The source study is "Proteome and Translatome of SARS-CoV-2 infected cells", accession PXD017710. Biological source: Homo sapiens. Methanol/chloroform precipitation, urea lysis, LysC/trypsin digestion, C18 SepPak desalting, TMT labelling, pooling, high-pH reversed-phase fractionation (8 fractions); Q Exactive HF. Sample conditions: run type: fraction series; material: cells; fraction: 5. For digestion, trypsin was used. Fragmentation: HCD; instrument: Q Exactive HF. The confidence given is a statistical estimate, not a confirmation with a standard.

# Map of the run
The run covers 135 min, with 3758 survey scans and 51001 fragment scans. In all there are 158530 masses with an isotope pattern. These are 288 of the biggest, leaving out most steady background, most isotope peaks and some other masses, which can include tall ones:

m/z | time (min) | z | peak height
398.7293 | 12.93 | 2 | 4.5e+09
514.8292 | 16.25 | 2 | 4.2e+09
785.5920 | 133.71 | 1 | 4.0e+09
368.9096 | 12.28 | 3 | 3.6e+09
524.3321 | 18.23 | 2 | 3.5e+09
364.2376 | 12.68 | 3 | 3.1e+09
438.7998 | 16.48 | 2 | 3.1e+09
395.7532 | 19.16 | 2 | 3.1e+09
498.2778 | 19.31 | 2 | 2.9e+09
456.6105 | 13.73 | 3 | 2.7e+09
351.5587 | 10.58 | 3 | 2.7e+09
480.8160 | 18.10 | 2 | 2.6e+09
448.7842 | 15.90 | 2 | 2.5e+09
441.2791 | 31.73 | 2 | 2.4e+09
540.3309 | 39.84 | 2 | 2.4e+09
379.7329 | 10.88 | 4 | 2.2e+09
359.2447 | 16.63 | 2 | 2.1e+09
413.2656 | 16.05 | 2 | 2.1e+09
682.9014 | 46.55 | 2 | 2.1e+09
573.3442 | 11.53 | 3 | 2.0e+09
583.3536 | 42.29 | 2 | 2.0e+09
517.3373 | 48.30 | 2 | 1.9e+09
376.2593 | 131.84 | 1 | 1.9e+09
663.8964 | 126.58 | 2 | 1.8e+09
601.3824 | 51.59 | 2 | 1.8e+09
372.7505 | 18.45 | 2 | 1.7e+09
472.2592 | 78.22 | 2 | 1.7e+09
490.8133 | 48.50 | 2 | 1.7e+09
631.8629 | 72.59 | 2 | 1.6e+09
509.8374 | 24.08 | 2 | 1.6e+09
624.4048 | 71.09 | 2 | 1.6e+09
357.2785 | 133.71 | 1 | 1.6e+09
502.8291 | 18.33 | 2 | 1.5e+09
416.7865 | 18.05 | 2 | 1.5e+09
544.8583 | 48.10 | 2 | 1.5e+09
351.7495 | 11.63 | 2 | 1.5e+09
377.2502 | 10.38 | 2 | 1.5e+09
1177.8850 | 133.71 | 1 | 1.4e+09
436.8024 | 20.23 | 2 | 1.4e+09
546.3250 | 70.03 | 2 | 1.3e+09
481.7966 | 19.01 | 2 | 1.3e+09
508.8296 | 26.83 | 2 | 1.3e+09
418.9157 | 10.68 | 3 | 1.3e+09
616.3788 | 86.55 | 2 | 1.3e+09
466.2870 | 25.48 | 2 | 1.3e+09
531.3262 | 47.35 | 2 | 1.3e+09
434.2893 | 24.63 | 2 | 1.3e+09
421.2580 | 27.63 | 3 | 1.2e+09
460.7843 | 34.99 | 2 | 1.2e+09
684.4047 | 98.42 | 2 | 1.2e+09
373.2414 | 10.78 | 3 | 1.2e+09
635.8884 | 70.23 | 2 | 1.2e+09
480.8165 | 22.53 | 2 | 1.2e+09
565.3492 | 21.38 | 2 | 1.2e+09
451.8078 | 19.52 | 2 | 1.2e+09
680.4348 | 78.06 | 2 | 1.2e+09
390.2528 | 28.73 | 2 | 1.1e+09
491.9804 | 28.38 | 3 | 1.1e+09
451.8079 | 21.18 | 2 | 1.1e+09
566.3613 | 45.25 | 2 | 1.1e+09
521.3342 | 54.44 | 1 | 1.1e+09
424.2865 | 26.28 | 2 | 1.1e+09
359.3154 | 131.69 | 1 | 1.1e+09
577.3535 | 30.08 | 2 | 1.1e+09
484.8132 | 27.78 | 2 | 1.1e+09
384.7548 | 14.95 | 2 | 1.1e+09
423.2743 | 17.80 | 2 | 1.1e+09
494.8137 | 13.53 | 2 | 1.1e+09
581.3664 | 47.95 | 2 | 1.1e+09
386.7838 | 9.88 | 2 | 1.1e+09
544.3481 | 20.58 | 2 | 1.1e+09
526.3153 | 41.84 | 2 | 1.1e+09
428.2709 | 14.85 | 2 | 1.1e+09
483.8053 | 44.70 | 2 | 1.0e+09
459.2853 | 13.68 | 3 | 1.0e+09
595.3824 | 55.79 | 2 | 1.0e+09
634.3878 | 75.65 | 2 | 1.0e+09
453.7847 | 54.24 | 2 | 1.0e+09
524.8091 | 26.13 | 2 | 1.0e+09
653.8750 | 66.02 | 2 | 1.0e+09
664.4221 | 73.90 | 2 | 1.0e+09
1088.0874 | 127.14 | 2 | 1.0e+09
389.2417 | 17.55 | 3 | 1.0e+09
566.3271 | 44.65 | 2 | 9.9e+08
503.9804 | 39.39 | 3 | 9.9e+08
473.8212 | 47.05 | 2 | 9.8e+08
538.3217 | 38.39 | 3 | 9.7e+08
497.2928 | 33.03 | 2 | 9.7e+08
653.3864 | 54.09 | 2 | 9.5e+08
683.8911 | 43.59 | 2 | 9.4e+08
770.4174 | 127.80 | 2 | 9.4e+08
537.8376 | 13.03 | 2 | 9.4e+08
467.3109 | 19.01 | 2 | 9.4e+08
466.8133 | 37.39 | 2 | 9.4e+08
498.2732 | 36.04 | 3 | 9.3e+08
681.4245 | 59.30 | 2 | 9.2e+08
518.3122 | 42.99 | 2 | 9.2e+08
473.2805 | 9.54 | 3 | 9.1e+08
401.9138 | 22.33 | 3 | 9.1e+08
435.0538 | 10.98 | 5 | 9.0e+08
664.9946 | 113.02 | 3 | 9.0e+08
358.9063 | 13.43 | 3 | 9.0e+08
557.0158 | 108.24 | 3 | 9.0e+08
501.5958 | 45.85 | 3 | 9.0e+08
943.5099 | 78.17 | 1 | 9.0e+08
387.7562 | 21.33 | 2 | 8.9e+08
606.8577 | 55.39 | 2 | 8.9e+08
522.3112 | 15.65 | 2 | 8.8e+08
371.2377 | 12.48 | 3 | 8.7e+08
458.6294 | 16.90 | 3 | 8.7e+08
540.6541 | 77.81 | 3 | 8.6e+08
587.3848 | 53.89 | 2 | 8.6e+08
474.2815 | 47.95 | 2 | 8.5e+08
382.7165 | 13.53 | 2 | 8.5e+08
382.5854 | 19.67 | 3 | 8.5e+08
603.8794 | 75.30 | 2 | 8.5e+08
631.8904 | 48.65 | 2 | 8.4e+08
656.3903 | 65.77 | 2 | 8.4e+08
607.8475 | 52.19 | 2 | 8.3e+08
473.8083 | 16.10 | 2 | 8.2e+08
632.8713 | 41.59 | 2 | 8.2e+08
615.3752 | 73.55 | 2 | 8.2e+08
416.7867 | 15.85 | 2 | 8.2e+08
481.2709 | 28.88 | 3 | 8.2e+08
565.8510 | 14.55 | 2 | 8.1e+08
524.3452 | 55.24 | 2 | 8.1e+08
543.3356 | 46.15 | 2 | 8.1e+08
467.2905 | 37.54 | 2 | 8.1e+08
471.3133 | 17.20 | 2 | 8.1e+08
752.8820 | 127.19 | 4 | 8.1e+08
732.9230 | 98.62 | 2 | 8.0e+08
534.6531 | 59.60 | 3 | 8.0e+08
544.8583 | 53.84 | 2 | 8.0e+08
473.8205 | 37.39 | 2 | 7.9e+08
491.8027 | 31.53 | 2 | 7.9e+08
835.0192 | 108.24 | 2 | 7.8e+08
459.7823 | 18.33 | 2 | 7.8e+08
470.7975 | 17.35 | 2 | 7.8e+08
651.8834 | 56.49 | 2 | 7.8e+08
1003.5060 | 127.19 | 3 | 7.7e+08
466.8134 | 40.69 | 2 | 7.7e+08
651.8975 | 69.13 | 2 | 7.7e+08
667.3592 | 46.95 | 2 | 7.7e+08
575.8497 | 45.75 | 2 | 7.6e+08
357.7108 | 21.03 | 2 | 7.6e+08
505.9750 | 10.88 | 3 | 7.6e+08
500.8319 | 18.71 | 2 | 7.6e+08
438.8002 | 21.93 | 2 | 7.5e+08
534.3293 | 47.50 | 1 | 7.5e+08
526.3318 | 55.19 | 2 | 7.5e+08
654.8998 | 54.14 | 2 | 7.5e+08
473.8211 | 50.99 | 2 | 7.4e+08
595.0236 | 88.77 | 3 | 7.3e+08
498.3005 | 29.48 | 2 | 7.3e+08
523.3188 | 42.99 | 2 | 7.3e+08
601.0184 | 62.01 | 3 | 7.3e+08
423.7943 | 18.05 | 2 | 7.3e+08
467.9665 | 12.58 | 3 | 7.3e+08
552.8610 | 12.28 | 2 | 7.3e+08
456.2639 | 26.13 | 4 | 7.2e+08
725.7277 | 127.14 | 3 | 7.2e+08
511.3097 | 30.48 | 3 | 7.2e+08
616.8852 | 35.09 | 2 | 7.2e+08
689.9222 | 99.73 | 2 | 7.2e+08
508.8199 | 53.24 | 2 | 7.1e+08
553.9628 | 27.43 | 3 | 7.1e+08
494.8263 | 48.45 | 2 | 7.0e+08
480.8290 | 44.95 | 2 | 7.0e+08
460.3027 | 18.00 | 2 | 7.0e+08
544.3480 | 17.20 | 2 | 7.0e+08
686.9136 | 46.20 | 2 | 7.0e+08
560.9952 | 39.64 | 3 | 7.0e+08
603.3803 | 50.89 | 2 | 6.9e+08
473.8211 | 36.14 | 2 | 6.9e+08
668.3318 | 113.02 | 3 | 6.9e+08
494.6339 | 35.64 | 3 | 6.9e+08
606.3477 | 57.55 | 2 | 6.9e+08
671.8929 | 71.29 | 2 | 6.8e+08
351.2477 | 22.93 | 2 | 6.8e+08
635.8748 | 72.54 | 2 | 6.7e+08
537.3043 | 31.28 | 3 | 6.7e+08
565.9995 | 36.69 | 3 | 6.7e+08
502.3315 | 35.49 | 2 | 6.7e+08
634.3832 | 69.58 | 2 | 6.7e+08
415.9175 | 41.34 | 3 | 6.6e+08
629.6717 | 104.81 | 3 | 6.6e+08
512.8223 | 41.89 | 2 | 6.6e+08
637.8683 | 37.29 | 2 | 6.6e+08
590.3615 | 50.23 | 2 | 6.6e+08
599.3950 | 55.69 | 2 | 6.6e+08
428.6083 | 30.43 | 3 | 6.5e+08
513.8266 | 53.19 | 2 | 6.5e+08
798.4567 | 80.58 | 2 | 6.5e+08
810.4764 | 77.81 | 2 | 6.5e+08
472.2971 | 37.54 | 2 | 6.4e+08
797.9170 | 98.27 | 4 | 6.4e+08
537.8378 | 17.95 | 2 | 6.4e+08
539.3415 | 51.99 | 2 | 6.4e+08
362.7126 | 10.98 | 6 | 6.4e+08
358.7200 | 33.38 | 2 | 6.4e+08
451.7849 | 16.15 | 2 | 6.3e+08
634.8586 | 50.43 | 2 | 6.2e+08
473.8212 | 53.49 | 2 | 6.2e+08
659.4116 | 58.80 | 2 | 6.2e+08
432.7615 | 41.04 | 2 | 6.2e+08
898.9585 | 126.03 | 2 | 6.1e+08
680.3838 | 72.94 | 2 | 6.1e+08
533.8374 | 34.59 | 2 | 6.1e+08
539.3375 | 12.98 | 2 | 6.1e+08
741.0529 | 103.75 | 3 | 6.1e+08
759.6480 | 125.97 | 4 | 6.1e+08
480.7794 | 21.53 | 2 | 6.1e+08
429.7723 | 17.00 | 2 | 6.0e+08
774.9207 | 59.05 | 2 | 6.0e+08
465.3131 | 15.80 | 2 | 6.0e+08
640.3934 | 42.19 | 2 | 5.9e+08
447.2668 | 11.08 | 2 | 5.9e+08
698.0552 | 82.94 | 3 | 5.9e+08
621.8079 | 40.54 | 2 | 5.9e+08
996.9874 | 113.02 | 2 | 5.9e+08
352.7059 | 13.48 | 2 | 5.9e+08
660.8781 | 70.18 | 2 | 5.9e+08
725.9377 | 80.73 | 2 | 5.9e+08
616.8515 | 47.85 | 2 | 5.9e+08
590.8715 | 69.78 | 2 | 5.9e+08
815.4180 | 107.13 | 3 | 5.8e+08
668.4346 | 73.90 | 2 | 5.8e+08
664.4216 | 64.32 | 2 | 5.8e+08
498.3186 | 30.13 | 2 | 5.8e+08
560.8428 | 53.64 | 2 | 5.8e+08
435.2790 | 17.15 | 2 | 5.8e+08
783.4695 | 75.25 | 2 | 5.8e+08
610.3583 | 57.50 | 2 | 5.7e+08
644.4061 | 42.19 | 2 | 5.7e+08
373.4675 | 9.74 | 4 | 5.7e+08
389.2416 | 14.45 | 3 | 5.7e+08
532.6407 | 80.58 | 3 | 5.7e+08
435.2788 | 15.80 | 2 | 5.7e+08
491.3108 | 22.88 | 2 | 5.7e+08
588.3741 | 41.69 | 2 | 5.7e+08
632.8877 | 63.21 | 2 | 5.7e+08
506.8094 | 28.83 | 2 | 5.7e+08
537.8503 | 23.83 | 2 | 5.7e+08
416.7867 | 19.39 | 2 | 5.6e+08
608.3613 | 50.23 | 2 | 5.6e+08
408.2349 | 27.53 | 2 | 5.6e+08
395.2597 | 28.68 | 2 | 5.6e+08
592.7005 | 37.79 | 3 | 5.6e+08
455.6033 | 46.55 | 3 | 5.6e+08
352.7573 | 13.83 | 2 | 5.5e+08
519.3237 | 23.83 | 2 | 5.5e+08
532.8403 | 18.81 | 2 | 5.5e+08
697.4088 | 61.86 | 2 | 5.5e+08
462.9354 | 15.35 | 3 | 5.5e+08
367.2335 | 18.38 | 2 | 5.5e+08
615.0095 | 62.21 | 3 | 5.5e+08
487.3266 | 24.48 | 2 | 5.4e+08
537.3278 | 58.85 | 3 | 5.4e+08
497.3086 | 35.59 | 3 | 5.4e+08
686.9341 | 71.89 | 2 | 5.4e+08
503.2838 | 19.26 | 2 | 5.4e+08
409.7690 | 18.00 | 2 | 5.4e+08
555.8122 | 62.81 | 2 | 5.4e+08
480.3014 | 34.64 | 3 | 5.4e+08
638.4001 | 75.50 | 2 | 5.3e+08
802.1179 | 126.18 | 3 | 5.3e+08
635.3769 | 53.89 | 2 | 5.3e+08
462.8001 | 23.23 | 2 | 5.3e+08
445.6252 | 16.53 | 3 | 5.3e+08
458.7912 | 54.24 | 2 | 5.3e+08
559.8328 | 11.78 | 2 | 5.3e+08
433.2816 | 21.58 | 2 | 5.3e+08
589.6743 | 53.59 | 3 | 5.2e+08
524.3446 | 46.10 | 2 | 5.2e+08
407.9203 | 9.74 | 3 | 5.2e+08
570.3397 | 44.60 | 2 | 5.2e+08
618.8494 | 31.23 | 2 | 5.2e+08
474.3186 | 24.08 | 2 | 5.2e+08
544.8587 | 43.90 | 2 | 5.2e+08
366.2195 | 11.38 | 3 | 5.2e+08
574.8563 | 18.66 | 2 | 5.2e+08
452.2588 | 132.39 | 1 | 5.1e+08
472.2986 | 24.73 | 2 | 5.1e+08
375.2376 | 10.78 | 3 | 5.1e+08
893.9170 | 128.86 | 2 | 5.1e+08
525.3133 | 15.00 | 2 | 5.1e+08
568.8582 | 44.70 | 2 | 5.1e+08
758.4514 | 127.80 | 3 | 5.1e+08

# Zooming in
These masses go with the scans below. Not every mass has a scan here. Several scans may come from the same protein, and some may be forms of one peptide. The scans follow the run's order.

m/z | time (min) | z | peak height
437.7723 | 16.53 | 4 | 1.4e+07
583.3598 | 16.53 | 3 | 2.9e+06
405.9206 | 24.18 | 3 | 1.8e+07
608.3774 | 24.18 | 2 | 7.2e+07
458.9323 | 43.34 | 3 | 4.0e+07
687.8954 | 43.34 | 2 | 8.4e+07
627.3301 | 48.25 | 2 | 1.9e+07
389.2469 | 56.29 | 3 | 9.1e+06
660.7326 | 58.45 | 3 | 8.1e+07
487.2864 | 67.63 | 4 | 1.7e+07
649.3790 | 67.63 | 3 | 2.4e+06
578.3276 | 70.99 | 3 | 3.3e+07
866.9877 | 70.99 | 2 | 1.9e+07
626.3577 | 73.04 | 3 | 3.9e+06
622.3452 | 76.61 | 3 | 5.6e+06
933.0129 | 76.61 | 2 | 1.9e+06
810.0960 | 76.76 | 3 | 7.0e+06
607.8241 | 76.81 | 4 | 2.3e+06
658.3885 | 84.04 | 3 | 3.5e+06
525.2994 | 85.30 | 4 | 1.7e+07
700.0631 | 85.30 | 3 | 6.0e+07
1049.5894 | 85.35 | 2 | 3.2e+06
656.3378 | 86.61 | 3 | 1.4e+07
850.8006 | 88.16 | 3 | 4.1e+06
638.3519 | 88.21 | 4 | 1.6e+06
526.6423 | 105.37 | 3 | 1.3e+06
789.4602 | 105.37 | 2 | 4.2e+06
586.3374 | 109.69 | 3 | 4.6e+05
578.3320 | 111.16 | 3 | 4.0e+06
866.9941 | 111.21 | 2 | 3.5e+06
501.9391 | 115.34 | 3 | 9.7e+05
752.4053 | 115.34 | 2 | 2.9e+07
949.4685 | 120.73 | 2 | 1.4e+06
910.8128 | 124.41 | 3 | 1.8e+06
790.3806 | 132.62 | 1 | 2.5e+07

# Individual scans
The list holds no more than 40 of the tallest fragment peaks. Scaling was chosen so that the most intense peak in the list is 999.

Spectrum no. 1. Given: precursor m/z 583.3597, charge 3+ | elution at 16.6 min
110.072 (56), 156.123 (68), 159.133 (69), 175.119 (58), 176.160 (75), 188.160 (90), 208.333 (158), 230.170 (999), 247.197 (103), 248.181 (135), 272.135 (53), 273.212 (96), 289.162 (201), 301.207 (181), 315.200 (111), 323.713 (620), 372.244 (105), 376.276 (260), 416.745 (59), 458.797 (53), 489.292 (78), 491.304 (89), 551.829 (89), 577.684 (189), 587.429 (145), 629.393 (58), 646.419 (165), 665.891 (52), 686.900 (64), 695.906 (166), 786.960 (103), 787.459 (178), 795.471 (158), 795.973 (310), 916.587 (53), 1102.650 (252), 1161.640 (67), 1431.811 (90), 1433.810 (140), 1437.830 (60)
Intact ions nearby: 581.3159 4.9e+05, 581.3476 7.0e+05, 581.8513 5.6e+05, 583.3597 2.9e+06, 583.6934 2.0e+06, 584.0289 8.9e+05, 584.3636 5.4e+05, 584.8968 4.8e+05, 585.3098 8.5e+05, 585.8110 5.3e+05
Top candidate: (tmt)-K(tmt)LSEADNRK(tmt)
P(correct): 0.98
From: Translocon-associated protein subunit gamma (SSR3, Q9UNL2)
Annotation: 376.276 (y1), 646.419 (y3), 323.713 (y3^2+), 416.745 (y5^2+), 1161.640 (y8), 587.429 (b1), 916.587 (b4), 458.797 (b4^2+), 1102.650 (b6), 551.829 (b6^2+), 686.900 (b8^2+), 629.393 (y3-17), 315.200 (y3-17^2+), 577.684 (precursor-17^3+), 230.170 (whole tag)

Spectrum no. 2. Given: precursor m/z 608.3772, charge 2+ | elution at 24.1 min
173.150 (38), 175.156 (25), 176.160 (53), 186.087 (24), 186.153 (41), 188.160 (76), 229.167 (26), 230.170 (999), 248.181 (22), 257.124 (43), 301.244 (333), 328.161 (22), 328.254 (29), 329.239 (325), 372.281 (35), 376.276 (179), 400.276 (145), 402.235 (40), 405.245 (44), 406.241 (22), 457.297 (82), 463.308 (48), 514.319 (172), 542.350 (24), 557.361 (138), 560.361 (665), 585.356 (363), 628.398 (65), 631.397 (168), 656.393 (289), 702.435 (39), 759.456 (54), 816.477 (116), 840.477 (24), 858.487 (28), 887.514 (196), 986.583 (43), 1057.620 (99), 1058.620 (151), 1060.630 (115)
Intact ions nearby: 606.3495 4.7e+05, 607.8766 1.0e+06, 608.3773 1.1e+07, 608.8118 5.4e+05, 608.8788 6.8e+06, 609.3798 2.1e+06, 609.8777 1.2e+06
Top candidate: (tmt)-VAGGAAPSK(tmt)
P(correct): 0.90
Annotation: 376.276 (y1), 463.308 (y2), 560.361 (y3), 631.397 (y4), 702.435 (y5), 759.456 (y6), 816.477 (y7), 887.514 (y8), 329.239 (b1), 400.276 (b2), 457.297 (b3), 514.319 (b4), 585.356 (b5), 656.393 (b6), 840.477 (b8), 542.350 (y3-18), 301.244 (a1), 372.281 (a2), 557.361 (a5), 628.398 (a6), 186.087 (int AGG), 257.124 (int AGGA), 230.170 (whole tag)

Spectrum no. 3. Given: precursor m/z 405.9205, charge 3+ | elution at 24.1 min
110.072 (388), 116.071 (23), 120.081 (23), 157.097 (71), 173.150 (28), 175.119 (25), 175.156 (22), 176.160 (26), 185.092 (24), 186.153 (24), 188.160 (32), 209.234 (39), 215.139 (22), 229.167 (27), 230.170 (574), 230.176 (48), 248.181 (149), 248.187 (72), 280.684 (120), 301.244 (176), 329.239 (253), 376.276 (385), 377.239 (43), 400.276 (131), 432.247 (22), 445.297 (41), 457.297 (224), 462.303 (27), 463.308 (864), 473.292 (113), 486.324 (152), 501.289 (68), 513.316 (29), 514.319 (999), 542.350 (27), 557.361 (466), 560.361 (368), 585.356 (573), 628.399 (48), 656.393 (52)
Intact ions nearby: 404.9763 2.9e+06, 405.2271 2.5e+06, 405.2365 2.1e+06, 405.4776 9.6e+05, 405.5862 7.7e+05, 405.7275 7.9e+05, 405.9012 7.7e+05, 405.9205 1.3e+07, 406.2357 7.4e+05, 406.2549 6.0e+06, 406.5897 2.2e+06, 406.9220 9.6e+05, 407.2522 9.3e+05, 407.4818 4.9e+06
Same neutral mass as scan 2, at another charge and at about the same time. Recurring here: that scan's b2, b3, b4, b5, b6, y1, y2 and y3.
Top candidate: (tmt)-VAGGAAPSK(tmt)
P(correct): 0.90
Annotation: 376.276 (y1), 463.308 (y2), 560.361 (y3), 280.684 (y3^2+), 329.239 (b1), 400.276 (b2), 457.297 (b3), 514.319 (b4), 585.356 (b5), 656.393 (b6), 445.297 (y2-18), 542.350 (y3-18), 301.244 (a1), 486.324 (a4), 557.361 (a5), 628.399 (a6), 157.097 (int PS-28), 185.092 (int PS), 230.170 (whole tag)

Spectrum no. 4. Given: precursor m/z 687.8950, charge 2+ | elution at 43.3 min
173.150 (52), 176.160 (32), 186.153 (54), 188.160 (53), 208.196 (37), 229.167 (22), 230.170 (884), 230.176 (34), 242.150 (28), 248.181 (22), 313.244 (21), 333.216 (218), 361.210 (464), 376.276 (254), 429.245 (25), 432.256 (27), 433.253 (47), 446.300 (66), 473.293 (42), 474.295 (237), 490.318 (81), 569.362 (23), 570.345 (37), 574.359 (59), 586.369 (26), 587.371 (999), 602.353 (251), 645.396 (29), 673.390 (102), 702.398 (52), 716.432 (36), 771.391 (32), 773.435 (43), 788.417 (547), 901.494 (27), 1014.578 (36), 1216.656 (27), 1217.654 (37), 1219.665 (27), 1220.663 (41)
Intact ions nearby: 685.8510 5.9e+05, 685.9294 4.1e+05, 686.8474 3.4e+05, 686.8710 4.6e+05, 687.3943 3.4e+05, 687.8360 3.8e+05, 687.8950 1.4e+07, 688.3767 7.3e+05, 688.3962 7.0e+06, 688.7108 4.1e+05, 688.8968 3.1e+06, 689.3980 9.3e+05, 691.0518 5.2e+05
Top candidate: (tmt)-MLQADPNK(tmt)
P(correct): 0.99
From: RNA-splicing ligase RtcB homolog (RTCB, Q9Y3I0)
Annotation: 376.276 (y1), 490.318 (y2), 587.371 (y3), 702.398 (y4), 773.435 (y5), 901.494 (y6), 1014.578 (y7), 361.210 (b1), 474.295 (b2), 602.353 (b3), 673.390 (b4), 788.417 (b5), 473.293 (y2-17), 569.362 (y3-18), 570.345 (y3-17), 771.391 (b5-17), 333.216 (a1), 446.300 (a2), 574.359 (a3), 645.396 (a4), 242.150 (int LQ), 230.170 (whole tag)

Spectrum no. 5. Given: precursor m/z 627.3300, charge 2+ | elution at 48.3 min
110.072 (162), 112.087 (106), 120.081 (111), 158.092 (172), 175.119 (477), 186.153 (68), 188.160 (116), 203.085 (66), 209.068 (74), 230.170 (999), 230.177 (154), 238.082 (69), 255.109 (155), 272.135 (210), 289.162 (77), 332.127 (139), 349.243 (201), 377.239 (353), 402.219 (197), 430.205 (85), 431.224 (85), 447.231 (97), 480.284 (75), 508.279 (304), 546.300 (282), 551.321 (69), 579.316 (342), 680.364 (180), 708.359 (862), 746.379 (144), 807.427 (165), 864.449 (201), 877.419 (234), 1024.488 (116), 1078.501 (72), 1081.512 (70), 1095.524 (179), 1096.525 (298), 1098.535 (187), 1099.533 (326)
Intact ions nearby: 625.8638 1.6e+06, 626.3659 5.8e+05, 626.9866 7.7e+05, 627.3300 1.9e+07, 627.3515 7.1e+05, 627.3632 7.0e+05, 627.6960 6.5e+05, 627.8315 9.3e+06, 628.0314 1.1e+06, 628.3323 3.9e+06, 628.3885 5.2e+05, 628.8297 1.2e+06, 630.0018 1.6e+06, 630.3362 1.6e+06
Top candidate: (tmt)-FMAEVGTNR
P(correct): 0.99
From: Signal transducer and activator of transcription 6 (STAT6, P42226)
Annotation: 175.119 (y1), 289.162 (y2), 447.231 (y4), 546.300 (y5), 746.379 (y7), 877.419 (y8), 377.239 (b1), 508.279 (b2), 579.316 (b3), 708.359 (b4), 807.427 (b5), 864.449 (b6), 158.092 (y1-17), 272.135 (y2-17), 430.205 (y4-17), 349.243 (a1), 480.284 (a2), 551.321 (a3), 680.364 (a4), 203.085 (int MA), 332.127 (int MAE), 112.087 (imm(R-17)), 120.081 (imm(F)), 230.170 (whole tag)

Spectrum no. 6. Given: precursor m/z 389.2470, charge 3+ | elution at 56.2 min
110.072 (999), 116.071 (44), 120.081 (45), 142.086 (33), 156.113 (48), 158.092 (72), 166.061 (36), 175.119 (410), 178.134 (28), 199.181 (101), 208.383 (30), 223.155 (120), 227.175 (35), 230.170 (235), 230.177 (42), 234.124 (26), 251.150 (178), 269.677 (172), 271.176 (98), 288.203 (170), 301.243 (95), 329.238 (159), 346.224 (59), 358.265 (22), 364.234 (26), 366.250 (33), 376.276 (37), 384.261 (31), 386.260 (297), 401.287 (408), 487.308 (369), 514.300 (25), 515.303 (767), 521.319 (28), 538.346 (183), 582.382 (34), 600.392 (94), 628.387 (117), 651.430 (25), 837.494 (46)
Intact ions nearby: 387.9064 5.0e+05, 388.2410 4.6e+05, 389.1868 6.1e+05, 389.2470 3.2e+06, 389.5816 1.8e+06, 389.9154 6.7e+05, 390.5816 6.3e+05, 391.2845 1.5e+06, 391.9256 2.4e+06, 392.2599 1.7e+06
Top candidate: (tmt)-VGEIHLLR
P(correct): 0.99
From: Signal transducer and activator of transcription 6 (STAT6, P42226)
Annotation: 175.119 (y1), 288.203 (y2), 401.287 (y3), 538.346 (y4), 269.677 (y4^2+), 651.430 (y5), 837.494 (y7), 329.238 (b1), 386.260 (b2), 515.303 (b3), 628.387 (b4), 158.092 (y1-17), 271.176 (y2-17), 384.261 (y3-17), 521.319 (y4-17), 301.243 (a1), 358.265 (a2), 487.308 (a3), 600.392 (a4), 199.181 (int LL-28), 223.155 (int IH-28), 227.175 (int LL), 251.150 (int IH), 364.234 (int IHL), 110.072 (imm(H)), 230.170 (whole tag)

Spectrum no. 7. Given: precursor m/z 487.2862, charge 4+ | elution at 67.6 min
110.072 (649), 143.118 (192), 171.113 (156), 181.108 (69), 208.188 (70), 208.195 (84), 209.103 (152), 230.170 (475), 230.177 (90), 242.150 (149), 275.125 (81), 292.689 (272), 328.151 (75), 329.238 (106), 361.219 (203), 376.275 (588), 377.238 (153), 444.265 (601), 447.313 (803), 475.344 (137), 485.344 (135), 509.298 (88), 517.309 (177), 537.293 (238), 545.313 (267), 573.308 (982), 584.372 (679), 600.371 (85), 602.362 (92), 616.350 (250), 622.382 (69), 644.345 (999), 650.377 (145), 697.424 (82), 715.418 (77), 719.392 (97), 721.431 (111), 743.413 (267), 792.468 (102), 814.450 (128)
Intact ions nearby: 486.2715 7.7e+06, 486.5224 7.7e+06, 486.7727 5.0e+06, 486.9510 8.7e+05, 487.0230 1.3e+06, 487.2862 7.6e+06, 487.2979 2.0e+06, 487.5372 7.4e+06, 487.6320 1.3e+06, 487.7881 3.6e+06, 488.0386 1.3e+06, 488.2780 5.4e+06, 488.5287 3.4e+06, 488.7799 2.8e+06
Top candidate: (tmt)-VDEAVAVLQAHHAK(tmt)
P(correct): 0.99
From: Polyadenylate-binding protein 4 (PABPC4, Q13310)
Annotation: 376.275 (y1), 447.313 (y2), 584.372 (y3), 292.689 (y3^2+), 721.431 (y4), 361.219 (y4^2+), 792.468 (y5), 517.309 (y7^2+), 602.362 (y9^2+), 329.238 (b1), 444.265 (b2), 573.308 (b3), 644.345 (b4), 743.413 (b5), 814.450 (b6), 545.313 (a3), 616.350 (a4), 715.418 (a5), 143.118 (int AV-28), 171.113 (int AV), 181.108 (int AH-28), 209.103 (int AH), 242.150 (int LQ), 275.125 (int HH), 110.072 (imm(H)), 230.170 (whole tag)

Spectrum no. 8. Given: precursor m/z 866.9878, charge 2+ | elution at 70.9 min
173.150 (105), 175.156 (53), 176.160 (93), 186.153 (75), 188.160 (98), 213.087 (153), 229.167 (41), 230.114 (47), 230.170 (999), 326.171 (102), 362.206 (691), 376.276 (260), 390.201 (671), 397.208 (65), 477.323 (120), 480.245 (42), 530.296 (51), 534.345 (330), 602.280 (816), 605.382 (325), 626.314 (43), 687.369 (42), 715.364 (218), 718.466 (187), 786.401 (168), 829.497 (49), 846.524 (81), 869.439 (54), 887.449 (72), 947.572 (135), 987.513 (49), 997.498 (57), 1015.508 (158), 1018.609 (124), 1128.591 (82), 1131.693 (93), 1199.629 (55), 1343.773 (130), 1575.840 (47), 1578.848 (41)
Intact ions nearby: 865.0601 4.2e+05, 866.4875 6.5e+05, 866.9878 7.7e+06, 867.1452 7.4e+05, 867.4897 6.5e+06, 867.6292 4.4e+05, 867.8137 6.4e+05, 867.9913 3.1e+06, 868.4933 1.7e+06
Top candidate: (tmt)-C(cam)PDIATQLAGTK(tmt)
P(correct): 0.99
From: Glutathione synthetase (GSS, P48637)
Annotation: 376.276 (y1), 477.323 (y2), 534.345 (y3), 605.382 (y4), 718.466 (y5), 846.524 (y6), 947.572 (y7), 1018.609 (y8), 1131.693 (y9), 1343.773 (y11), 390.201 (b1), 602.280 (b3), 715.364 (b4), 786.401 (b5), 887.449 (b6), 1015.508 (b7), 1128.591 (b8), 1199.629 (b9), 829.497 (y6-17), 869.439 (b6-18), 997.498 (b7-18), 362.206 (a1), 687.369 (a4), 987.513 (a7), 213.087 (int PD), 230.114 (int TQ), 326.171 (int PDI), 397.208 (int PDIA), 626.314 (int PDIATQ), 230.170 (whole tag)

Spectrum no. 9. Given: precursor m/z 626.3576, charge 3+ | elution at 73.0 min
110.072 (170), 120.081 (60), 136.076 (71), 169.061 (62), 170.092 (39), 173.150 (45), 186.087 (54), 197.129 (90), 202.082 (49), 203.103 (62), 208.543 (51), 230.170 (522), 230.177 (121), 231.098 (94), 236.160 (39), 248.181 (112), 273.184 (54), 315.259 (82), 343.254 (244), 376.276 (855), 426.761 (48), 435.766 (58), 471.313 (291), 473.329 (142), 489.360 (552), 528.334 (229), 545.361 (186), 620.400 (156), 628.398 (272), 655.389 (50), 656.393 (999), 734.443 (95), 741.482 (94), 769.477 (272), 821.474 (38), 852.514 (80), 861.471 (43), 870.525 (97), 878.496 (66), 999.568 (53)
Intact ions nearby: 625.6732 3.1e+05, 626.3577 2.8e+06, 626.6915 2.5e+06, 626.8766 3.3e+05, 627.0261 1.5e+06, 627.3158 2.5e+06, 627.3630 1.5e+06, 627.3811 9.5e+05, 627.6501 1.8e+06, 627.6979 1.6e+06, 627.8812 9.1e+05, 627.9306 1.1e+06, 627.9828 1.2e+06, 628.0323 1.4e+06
Top candidate: (tmt)-LQGQITEGSNMIK(tmt)
P(correct): 0.99
From: Histone acetyltransferase KAT7 (KAT7, O95251)
Annotation: 376.276 (y1), 489.360 (y2), 620.400 (y3), 734.443 (y4), 821.474 (y5), 878.496 (y6), 343.254 (b1), 471.313 (b2), 528.334 (b3), 656.393 (b4), 769.477 (b5), 870.525 (b6), 999.568 (b7), 861.471 (y6-17), 852.514 (b6-18), 315.259 (a1), 628.398 (a4), 741.482 (a5), 186.087 (int QG), 202.082 (int SN), 203.103 (int TE-28), 231.098 (int TE), 230.170 (whole tag)

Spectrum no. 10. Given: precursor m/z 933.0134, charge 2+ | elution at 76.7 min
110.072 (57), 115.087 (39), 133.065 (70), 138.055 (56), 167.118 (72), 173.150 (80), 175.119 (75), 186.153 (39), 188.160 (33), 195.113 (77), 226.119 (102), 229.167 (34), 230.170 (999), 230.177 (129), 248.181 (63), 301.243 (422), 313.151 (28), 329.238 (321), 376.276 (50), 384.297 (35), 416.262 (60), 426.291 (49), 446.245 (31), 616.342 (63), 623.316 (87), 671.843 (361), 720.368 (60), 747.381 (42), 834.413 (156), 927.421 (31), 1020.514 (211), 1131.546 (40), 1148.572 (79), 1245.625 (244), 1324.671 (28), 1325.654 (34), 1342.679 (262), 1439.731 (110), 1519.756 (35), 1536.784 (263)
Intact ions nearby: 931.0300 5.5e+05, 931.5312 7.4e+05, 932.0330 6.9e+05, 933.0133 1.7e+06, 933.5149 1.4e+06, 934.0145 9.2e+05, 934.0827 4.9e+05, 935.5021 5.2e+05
Top candidate: (tmt)-VPPPPQSVSMAEQLR
P(correct): 0.99
From: SHC-transforming protein 1 (SHC1, P29353)
Annotation: 175.119 (y1), 416.262 (y3), 616.342 (y5), 747.381 (y6), 834.413 (y7), 1020.514 (y9), 1148.572 (y10), 1245.625 (y11), 623.316 (y11^2+), 1342.679 (y12), 671.843 (y12^2+), 1439.731 (y13), 720.368 (y13^2+), 1536.784 (y14), 329.238 (b1), 426.291 (b2), 1131.546 (y10-17), 1324.671 (y12-18), 1325.654 (y12-17), 1519.756 (y14-17), 301.243 (a1), 167.118 (int PP-28), 195.113 (int PP), 226.119 (int PQ), 313.151 (int PQS), 230.170 (whole tag)

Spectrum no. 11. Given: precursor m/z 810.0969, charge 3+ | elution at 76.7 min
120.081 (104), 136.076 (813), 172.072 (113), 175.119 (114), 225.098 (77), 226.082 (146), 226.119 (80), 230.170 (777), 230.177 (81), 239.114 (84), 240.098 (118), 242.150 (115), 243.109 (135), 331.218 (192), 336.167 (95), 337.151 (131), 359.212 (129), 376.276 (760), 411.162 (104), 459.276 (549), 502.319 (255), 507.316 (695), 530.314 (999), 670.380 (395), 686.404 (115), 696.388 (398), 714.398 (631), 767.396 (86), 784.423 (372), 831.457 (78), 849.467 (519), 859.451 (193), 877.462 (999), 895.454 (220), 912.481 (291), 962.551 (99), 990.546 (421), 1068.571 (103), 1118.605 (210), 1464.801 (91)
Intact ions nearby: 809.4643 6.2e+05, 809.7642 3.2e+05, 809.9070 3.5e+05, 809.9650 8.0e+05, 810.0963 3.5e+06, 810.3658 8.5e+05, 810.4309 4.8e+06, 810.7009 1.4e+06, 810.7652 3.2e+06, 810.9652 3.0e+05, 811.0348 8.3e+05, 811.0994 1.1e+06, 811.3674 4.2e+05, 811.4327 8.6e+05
Top candidate: (tmt)-TQAPSYLQQNGVQNYMK(tmt)
P(correct): 0.99
From: Cullin-5 (CUL5, Q93034)
Annotation: 376.276 (y1), 507.316 (y2), 670.380 (y3), 784.423 (y4), 912.481 (y5), 1068.571 (y7), 331.218 (b1), 459.276 (b2), 530.314 (b3), 714.398 (b5), 877.462 (b6), 990.546 (b7), 1118.605 (b8), 767.396 (y4-17), 895.454 (y5-17), 696.388 (b5-18), 859.451 (b6-18), 502.319 (a3), 686.404 (a5), 849.467 (a6), 962.551 (a7), 172.072 (int NG), 242.150 (int LQ), 243.109 (int QN), 136.076 (imm(Y)), 230.170 (whole tag)

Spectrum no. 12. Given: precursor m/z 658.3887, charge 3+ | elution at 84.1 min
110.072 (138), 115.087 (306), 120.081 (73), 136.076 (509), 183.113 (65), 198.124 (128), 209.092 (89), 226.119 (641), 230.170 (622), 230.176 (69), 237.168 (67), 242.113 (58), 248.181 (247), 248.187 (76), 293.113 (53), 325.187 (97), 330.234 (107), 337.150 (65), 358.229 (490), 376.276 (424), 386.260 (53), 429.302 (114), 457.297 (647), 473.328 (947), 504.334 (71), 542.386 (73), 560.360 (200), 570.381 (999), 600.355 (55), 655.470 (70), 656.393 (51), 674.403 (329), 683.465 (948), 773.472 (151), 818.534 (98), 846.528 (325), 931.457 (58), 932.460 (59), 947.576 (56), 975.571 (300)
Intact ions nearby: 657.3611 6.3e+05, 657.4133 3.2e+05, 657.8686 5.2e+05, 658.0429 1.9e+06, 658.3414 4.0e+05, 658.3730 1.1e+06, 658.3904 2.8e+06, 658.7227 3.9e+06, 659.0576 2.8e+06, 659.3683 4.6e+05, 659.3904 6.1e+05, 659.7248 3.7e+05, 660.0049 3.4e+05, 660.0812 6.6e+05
Top candidate: (tmt)-QVLLYEPQVNSPK(tmt)
P(correct): 0.99
From: Cullin-5 (CUL5, Q93034)
Annotation: 376.276 (y1), 473.328 (y2), 237.168 (y2^2+), 560.360 (y3), 674.403 (y4), 773.472 (y5), 358.229 (b1), 457.297 (b2), 570.381 (b3), 683.465 (b4), 846.528 (b5), 975.571 (b6), 656.393 (y4-18), 330.234 (a1), 429.302 (a2), 542.386 (a3), 655.470 (a4), 818.534 (a5), 947.576 (a6), 198.124 (int PQ-28), 226.119 (int PQ), 293.113 (int YE), 325.187 (int PQV), 136.076 (imm(Y)), 230.170 (whole tag)

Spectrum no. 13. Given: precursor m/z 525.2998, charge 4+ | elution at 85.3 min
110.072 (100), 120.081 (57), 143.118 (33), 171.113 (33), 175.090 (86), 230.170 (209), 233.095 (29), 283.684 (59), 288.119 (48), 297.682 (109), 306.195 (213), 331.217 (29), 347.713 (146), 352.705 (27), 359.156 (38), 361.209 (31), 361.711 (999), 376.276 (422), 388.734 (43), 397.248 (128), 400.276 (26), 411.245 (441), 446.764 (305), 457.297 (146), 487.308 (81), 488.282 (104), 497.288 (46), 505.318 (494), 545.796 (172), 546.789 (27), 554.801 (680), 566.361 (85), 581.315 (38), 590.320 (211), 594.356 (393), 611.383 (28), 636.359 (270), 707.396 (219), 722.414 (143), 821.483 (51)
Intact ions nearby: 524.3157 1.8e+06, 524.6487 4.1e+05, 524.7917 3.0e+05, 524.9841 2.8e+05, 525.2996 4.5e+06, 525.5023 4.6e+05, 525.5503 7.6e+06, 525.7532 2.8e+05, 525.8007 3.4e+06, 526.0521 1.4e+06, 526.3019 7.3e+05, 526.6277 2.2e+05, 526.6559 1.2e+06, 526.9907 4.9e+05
Top candidate: (tmt)-GLGHQVATDALVAMEK(tmt)
P(correct): 0.99
From: RNA-splicing ligase RtcB homolog (RTCB, Q9Y3I0)
Annotation: 376.276 (y1), 505.318 (y2), 636.359 (y3), 707.396 (y4), 400.276 (b2), 457.297 (b3), 594.356 (b4), 297.682 (b4^2+), 722.414 (b5), 361.711 (b5^2+), 821.483 (b6), 411.245 (b6^2+), 446.764 (b7^2+), 497.288 (b8^2+), 554.801 (b9^2+), 590.320 (b10^2+), 487.308 (y2-18), 352.705 (b5-18^2+), 545.796 (b9-18^2+), 581.315 (b10-18^2+), 566.361 (a4), 143.118 (int LG-28), 171.113 (int LG), 288.119 (int ATD), 359.156 (int ATDA), 110.072 (imm(H)), 230.170 (whole tag)

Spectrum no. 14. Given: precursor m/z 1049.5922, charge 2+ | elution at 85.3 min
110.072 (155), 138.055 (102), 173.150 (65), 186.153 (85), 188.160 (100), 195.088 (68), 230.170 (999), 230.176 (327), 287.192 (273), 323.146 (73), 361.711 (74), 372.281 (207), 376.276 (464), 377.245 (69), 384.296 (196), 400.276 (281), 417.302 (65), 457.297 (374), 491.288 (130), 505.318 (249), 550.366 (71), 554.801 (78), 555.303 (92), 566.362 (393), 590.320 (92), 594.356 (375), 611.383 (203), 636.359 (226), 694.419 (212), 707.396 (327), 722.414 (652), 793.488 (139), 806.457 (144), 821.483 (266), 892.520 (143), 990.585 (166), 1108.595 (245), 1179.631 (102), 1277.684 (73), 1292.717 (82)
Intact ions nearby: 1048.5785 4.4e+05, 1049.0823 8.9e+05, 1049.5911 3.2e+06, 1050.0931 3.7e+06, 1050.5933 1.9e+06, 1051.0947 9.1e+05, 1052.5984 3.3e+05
The same neutral mass as scan 13, at another charge and at about the same time. Recurring here: that scan's b5, b6, b9^2+, b10^2+, y1, y2, y3 and y4.
Top candidate: (tmt)-GLGHQVATDALVAMEK(tmt)
P(correct): 0.99
From: RNA-splicing ligase RtcB homolog (RTCB, Q9Y3I0)
Annotation: 376.276 (y1), 505.318 (y2), 636.359 (y3), 707.396 (y4), 806.457 (y5), 990.585 (y7), 287.192 (b1), 400.276 (b2), 457.297 (b3), 594.356 (b4), 722.414 (b5), 821.483 (b6), 892.520 (b7), 1108.595 (b9), 554.801 (b9^2+), 1179.631 (b10), 590.320 (b10^2+), 1292.717 (b11), 372.281 (a2), 566.362 (a4), 694.419 (a5), 793.488 (a6), 195.088 (int GH), 323.146 (int GHQ), 110.072 (imm(H)), 230.170 (whole tag), 555.303 (b9^2+ isotope)

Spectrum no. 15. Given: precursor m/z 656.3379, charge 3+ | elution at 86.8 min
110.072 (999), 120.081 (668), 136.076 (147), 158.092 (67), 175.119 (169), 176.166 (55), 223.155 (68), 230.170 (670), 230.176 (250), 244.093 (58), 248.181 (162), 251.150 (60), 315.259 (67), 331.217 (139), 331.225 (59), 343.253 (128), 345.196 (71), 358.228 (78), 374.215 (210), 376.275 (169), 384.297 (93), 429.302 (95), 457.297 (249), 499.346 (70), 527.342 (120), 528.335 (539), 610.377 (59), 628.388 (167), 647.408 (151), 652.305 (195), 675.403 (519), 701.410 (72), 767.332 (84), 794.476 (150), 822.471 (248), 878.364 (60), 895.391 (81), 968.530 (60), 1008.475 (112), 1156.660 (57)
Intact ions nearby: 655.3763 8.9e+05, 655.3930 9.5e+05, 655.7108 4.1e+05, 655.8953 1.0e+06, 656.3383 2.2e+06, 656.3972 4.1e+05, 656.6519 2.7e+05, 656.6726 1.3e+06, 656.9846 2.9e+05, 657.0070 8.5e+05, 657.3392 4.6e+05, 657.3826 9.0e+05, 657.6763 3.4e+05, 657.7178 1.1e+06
Top candidate: (tmt)-AGVAFFHLQDYDQAR
P(correct): 0.99
From: Tetratricopeptide repeat protein 9C (TTC9C, Q8N5M4)
Annotation: 175.119 (y1), 374.215 (y3), 652.305 (y5), 767.332 (y6), 895.391 (y7), 1008.475 (y8), 358.228 (b2), 457.297 (b3), 528.335 (b4), 675.403 (b5), 822.471 (b6), 158.092 (y1-17), 878.364 (y7-17), 429.302 (a3), 647.408 (a5), 794.476 (a6), 223.155 (int HL-28), 244.093 (int QD), 251.150 (int HL), 110.072 (imm(H)), 120.081 (imm(F)), 136.076 (imm(Y)), 230.170 (whole tag)

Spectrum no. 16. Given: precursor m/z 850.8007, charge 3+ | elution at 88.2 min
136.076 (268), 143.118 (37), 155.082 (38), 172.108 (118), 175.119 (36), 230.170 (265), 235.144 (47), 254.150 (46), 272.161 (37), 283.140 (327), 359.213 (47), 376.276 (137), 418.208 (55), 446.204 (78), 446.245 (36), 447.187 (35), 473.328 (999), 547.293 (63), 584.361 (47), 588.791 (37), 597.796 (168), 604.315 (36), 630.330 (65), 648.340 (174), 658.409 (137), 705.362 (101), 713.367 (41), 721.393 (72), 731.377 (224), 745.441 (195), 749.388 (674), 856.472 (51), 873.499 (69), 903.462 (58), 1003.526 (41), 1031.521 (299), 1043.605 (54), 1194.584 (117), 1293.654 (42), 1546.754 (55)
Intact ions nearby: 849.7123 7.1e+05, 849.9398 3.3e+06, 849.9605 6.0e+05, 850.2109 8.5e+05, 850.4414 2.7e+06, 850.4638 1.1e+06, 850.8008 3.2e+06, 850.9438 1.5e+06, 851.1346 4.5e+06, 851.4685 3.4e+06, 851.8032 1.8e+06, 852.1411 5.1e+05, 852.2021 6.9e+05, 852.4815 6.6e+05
Top candidate: (tmt)-ESTTTPGQYVLTGLQSGQPK(tmt)
P(correct): 0.99
From: SHC-transforming protein 1 (SHC1, P29353)
Annotation: 376.276 (y1), 473.328 (y2), 658.409 (y4), 745.441 (y5), 873.499 (y6), 1043.605 (y8), 359.213 (b1), 446.245 (b2), 547.293 (b3), 648.340 (b4), 749.388 (b5), 903.462 (b7), 1031.521 (b8), 1194.584 (b9), 1293.654 (b10), 584.361 (y3-17), 856.472 (y6-17), 630.330 (b4-18), 731.377 (b5-18), 721.393 (a5), 1003.526 (a8), 155.082 (int PG), 254.150 (int LTG-18), 272.161 (int LTG), 283.140 (int PGQ), 446.204 (int PGQY), 136.076 (imm(Y)), 230.170 (whole tag)

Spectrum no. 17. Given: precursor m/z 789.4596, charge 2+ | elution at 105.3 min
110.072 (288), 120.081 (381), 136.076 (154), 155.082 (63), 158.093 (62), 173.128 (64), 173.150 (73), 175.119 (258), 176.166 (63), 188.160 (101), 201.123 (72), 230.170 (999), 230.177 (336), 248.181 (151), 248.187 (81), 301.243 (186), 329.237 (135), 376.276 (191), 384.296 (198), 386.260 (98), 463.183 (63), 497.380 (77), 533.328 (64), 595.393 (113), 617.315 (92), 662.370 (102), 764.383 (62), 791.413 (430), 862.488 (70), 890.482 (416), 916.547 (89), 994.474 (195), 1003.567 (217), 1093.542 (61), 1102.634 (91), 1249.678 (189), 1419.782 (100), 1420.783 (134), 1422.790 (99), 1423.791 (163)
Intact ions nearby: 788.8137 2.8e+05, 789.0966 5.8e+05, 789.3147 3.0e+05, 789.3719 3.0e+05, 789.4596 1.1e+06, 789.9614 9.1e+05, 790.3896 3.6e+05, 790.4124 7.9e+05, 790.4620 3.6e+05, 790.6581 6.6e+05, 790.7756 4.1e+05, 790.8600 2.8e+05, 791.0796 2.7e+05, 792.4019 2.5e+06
Top candidate: (tmt)-VGFEEVIVVTTR
P(correct): 0.99
From: Translation initiation factor eIF2B subunit gamma (EIF2B3, Q9NR50)
Annotation: 175.119 (y1), 916.547 (y8), 1249.678 (y11), 329.237 (b1), 386.260 (b2), 533.328 (b3), 662.370 (b4), 791.413 (b5), 890.482 (b6), 1003.567 (b7), 1102.634 (b8), 158.093 (y1-17), 301.243 (a1), 862.488 (a6), 173.128 (int VT-28), 201.123 (int VT), 463.183 (int GFEE), 120.081 (imm(F)), 230.170 (whole tag)

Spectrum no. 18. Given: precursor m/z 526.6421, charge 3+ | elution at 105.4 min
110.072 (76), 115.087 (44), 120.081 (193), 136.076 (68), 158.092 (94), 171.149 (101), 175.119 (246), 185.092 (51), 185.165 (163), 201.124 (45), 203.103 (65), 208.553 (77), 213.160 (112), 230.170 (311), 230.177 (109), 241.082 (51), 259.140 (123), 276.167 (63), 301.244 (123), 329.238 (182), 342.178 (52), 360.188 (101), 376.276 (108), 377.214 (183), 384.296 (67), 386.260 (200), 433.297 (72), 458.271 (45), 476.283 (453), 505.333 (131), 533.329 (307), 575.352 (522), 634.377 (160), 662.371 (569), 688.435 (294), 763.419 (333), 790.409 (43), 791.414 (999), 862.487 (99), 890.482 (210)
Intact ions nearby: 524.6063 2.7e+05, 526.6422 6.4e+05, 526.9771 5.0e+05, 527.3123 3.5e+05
Same neutral mass as scan 17, in a different charge state and at about the same time. Recurring here: that scan's b1, b2, b3, b4, b5, b6 and y1.
Top candidate: (tmt)-VGFEEVIVVTTR
P(correct): 0.99
From: Translation initiation factor eIF2B subunit gamma (EIF2B3, Q9NR50)
Annotation: 175.119 (y1), 276.167 (y2), 377.214 (y3), 476.283 (y4), 575.352 (y5), 688.435 (y6), 329.238 (b1), 386.260 (b2), 533.329 (b3), 662.371 (b4), 791.414 (b5), 890.482 (b6), 158.092 (y1-17), 259.140 (y2-17), 360.188 (y3-17), 458.271 (y4-18), 301.244 (a1), 505.333 (a3), 634.377 (a4), 763.419 (a5), 862.487 (a6), 185.092 (int TT-18), 185.165 (int VI-28), 201.124 (int VT), 203.103 (int TT), 213.160 (int VI), 120.081 (imm(F)), 230.170 (whole tag)

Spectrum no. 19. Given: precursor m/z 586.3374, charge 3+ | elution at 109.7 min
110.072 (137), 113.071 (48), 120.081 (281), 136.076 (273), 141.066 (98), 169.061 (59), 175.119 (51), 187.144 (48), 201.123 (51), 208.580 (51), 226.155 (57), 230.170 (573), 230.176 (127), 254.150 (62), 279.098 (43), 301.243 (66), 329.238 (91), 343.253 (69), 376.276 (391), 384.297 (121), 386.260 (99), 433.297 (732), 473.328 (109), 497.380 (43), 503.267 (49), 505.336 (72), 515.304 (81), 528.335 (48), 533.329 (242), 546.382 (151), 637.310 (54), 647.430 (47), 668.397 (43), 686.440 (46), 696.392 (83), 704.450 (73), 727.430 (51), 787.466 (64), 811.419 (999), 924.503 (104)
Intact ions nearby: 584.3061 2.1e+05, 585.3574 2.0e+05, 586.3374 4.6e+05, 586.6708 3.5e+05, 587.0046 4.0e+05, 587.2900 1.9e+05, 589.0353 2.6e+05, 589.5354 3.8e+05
Top candidate: (tmt)-VGFYDIEGTLGK(tmt)
P(correct): 0.99
From: Serine/threonine-protein kinase SIK2 (SIK2, Q9H0K1)
Annotation: 376.276 (y1), 433.297 (y2), 546.382 (y3), 647.430 (y4), 704.450 (y5), 329.238 (b1), 386.260 (b2), 533.329 (b3), 696.392 (b4), 811.419 (b5), 924.503 (b6), 686.440 (y5-18), 301.243 (a1), 505.336 (a3), 668.397 (a4), 279.098 (int YD), 120.081 (imm(F)), 136.076 (imm(Y)), 230.170 (whole tag)

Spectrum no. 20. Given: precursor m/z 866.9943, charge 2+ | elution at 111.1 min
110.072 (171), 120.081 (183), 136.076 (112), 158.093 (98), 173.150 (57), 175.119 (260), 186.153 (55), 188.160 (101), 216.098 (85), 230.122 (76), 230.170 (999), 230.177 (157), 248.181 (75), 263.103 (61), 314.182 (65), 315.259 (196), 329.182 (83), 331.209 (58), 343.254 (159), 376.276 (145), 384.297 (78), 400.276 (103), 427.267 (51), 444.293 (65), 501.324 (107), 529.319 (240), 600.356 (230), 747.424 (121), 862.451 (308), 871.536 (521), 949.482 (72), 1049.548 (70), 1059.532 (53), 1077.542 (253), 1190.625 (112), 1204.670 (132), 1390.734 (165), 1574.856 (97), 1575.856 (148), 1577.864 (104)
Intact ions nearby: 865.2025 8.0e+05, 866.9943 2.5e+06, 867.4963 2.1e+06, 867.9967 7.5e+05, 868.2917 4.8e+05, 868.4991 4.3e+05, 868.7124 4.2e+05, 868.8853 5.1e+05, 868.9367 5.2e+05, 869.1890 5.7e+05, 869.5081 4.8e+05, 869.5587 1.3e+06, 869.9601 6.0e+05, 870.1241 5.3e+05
Top candidate: (tmt)-LGEAFDSQLVIGVR
P(correct): 0.99
From: Cullin-5 (CUL5, Q93034)
Annotation: 175.119 (y1), 331.209 (y3), 444.293 (y4), 871.536 (y8), 1204.670 (y11), 1390.734 (y13), 343.254 (b1), 400.276 (b2), 529.319 (b3), 600.356 (b4), 747.424 (b5), 862.451 (b6), 949.482 (b7), 1077.542 (b8), 1190.625 (b9), 158.093 (y1-17), 314.182 (y3-17), 427.267 (y4-17), 1059.532 (b8-18), 315.259 (a1), 501.324 (a3), 1049.548 (a8), 216.098 (int SQ), 263.103 (int FD), 329.182 (int SQL), 120.081 (imm(F)), 230.170 (whole tag)

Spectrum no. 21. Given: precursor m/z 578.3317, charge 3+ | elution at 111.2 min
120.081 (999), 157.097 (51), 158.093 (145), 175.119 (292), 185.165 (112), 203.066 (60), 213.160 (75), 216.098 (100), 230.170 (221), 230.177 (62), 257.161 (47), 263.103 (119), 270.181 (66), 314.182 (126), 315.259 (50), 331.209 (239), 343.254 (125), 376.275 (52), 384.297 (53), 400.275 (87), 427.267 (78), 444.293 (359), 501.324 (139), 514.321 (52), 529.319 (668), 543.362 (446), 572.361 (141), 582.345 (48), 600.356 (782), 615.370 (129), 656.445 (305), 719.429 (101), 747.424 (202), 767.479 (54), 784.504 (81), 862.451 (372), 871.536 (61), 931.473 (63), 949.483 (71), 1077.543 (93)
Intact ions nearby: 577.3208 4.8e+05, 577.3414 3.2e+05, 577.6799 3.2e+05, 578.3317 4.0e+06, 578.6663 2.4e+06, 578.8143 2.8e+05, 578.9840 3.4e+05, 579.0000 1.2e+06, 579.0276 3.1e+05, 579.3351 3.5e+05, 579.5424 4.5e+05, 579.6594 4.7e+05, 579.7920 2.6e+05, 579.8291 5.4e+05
Same neutral mass as scan 20, at another charge and at about the same time. The peaks in common include that scan's b5, b6, b7, b8, y1, y3, y4 and y8.
Top candidate: (tmt)-LGEAFDSQLVIGVR
P(correct): 0.99
From: Cullin-5 (CUL5, Q93034)
Annotation: 175.119 (y1), 331.209 (y3), 444.293 (y4), 543.362 (y5), 656.445 (y6), 784.504 (y7), 871.536 (y8), 343.254 (b1), 400.275 (b2), 529.319 (b3), 600.356 (b4), 747.424 (b5), 862.451 (b6), 949.483 (b7), 1077.543 (b8), 158.093 (y1-17), 257.161 (y2-17), 314.182 (y3-17), 427.267 (y4-17), 767.479 (y7-17), 582.345 (b4-18), 931.473 (b7-18), 315.259 (a1), 501.324 (a3), 572.361 (a4), 719.429 (a5), 157.097 (int GV), 185.165 (int LV-28), 203.066 (int DS), 213.160 (int LV), 216.098 (int SQ), 263.103 (int FD), 270.181 (int VIG), 120.081 (imm(F)), 230.170 (whole tag)

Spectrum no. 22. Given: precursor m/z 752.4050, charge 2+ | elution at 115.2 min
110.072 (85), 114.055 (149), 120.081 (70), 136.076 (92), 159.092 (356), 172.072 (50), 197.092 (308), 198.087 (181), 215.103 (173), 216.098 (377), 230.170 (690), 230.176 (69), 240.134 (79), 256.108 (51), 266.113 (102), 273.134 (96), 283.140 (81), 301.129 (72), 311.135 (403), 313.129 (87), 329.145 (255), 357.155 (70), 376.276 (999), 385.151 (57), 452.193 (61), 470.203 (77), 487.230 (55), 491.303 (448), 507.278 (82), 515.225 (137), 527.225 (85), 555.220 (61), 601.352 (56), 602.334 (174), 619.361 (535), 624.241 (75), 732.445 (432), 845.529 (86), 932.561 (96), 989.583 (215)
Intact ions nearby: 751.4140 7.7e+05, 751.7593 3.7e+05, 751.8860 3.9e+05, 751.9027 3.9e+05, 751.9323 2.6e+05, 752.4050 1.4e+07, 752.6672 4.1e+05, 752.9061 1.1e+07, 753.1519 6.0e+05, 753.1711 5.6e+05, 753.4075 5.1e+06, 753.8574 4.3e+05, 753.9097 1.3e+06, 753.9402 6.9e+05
Top candidate: (ac)-ATNWGSLLQDK(tmt)
P(correct): 0.99
From: Glutathione synthetase (GSS, P48637)
Annotation: 376.276 (y1), 491.303 (y2), 619.361 (y3), 732.445 (y4), 845.529 (y5), 932.561 (y6), 989.583 (y7), 114.055 (b1), 215.103 (b2), 329.145 (b3), 515.225 (b4), 601.352 (y3-18), 602.334 (y3-17), 197.092 (b2-18), 311.135 (b3-18), 555.220 (b5-17), 487.230 (a4), 198.087 (int TN-18), 216.098 (int TN), 273.134 (int NW-28), 301.129 (int NW), 159.092 (imm(W)), 230.170 (whole tag)

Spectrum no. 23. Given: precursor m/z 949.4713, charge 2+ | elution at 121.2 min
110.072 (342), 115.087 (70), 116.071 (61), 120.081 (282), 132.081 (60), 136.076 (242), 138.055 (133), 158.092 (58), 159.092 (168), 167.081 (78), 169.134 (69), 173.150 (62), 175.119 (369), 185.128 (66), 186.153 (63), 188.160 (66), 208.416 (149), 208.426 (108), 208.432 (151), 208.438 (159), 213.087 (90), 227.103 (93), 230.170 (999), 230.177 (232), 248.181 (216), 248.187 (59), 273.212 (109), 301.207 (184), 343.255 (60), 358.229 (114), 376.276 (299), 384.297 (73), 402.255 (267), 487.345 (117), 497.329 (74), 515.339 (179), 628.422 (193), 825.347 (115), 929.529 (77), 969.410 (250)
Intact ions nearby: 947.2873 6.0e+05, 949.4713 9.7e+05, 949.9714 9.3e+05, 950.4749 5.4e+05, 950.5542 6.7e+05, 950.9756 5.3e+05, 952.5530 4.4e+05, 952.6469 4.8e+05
Top candidate: (tmt)-ATILWDNAFSEMDR
P(correct): 0.90
From: Signal transducer and activator of transcription 6 (STAT6, P42226)
Annotation: 175.119 (y1), 969.410 (y8), 301.207 (b1), 402.255 (b2), 515.339 (b3), 628.422 (b4), 929.529 (b6), 158.092 (y1-17), 497.329 (b3-18), 273.212 (a1), 487.345 (a3), 120.081 (imm(F)), 159.092 (imm(W)), 230.170 (whole tag)

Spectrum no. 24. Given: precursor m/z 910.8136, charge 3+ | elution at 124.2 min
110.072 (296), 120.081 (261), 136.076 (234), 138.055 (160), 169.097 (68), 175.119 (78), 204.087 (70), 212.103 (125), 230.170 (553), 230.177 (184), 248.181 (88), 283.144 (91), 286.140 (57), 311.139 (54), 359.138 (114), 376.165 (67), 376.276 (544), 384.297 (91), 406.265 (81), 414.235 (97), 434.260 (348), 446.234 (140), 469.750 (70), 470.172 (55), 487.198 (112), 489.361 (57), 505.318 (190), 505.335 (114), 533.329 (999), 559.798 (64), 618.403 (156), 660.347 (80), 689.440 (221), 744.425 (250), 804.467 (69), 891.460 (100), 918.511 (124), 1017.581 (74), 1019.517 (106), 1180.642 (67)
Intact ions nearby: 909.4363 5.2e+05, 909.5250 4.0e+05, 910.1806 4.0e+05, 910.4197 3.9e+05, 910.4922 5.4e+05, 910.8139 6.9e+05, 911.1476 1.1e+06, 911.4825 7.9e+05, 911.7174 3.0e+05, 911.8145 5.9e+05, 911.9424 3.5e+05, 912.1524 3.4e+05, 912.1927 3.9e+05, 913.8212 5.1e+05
Top candidate: (tmt)-GFVPNM(ox)QVEGVFYVNDALEK(tmt)
P(correct): 0.99
From: RNA-splicing ligase RtcB homolog (RTCB, Q9Y3I0)
Annotation: 376.276 (y1), 505.318 (y2), 618.403 (y3), 689.440 (y4), 804.467 (y5), 918.511 (y6), 1017.581 (y7), 1180.642 (y8), 434.260 (b2), 533.329 (b3), 744.425 (b5), 891.460 (b6), 1019.517 (b7), 406.265 (a2), 505.335 (a3), 212.103 (int PN), 283.144 (int FY-28), 286.140 (int VEG), 311.139 (int FY), 359.138 (int PNM(ox)), 487.198 (int PNM(ox)Q), 120.081 (imm(F)), 136.076 (imm(Y)), 230.170 (whole tag)

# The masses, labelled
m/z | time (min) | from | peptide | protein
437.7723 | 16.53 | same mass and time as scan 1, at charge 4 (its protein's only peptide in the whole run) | (tmt)-K(tmt)LSEADNRK(tmt) | SSR3 (rests on one peptide)
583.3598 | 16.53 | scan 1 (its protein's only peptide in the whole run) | (tmt)-K(tmt)LSEADNRK(tmt) | SSR3 (rests on one peptide)
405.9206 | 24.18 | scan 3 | (tmt)-VAGGAAPSK(tmt) | -
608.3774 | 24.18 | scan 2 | (tmt)-VAGGAAPSK(tmt) | -
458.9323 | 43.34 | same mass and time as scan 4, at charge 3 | (tmt)-MLQADPNK(tmt) | RTCB
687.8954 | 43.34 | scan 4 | (tmt)-MLQADPNK(tmt) | RTCB
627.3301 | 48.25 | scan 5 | (tmt)-FMAEVGTNR | STAT6
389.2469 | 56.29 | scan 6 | (tmt)-VGEIHLLR | STAT6
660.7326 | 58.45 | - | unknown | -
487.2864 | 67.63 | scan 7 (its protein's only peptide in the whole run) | (tmt)-VDEAVAVLQAHHAK(tmt) | PABPC4 (rests on one peptide)
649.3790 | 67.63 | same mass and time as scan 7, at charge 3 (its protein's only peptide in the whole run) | (tmt)-VDEAVAVLQAHHAK(tmt) | PABPC4 (rests on one peptide)
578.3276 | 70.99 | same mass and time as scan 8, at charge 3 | (tmt)-C(cam)PDIATQLAGTK(tmt) | GSS
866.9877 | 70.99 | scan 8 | (tmt)-C(cam)PDIATQLAGTK(tmt) | GSS
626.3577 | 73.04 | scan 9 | (tmt)-LQGQITEGSNMIK(tmt) | KAT7
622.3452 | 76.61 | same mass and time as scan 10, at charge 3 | (tmt)-VPPPPQSVSMAEQLR | SHC1
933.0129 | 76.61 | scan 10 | (tmt)-VPPPPQSVSMAEQLR | SHC1
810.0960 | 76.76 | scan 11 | (tmt)-TQAPSYLQQNGVQNYMK(tmt) | CUL5
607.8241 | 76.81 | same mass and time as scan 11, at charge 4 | (tmt)-TQAPSYLQQNGVQNYMK(tmt) | CUL5
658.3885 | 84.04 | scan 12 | (tmt)-QVLLYEPQVNSPK(tmt) | CUL5
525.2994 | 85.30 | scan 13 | (tmt)-GLGHQVATDALVAMEK(tmt) | RTCB
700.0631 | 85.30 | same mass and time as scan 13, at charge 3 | (tmt)-GLGHQVATDALVAMEK(tmt) | RTCB
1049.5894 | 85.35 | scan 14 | (tmt)-GLGHQVATDALVAMEK(tmt) | RTCB
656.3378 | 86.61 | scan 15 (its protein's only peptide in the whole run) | (tmt)-AGVAFFHLQDYDQAR | TTC9C (rests on one peptide)
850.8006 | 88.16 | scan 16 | (tmt)-ESTTTPGQYVLTGLQSGQPK(tmt) | SHC1
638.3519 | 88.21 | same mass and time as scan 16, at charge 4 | (tmt)-ESTTTPGQYVLTGLQSGQPK(tmt) | SHC1
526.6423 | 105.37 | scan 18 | (tmt)-VGFEEVIVVTTR | EIF2B3
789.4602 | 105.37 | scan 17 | (tmt)-VGFEEVIVVTTR | EIF2B3
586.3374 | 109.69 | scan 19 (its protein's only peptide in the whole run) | (tmt)-VGFYDIEGTLGK(tmt) | SIK2 (rests on one peptide)
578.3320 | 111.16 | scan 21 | (tmt)-LGEAFDSQLVIGVR | CUL5
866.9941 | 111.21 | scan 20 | (tmt)-LGEAFDSQLVIGVR | CUL5
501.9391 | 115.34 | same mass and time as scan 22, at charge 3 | (ac)-ATNWGSLLQDK(tmt) | GSS
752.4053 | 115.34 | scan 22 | (ac)-ATNWGSLLQDK(tmt) | GSS
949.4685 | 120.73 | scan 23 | (tmt)-ATILWDNAFSEMDR | STAT6
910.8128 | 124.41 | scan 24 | (tmt)-GFVPNM(ox)QVEGVFYVNDALEK(tmt) | RTCB
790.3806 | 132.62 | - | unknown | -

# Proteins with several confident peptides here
- Scans 4, 13, 14 and 24: 3 peptides of RNA-splicing ligase RtcB homolog (RTCB, Q9Y3I0). These scans cover residues 25-44, 199-206 and 264-279 of its 505 residues.
- Scans 5, 6 and 23: 3 peptides of Signal transducer and activator of transcription 6 (STAT6, P42226). These scans cover residues 141-148, 424-437 and 459-467 of its 847 residues.
- Scans 8 and 22: 2 peptides of Glutathione synthetase (GSS, P48637). These scans cover residues 2-12 and 294-305 of its 474 residues.
- Scans 10 and 16: 2 peptides of SHC-transforming protein 1 (SHC1, P29353). These scans cover residues 470-484 and 512-531 of its 583 residues.
- Scans 11, 12, 20 and 21: 3 peptides of Cullin-5 (CUL5, Q93034). These scans cover residues 168-181, 216-232 and 646-658 of its 780 residues.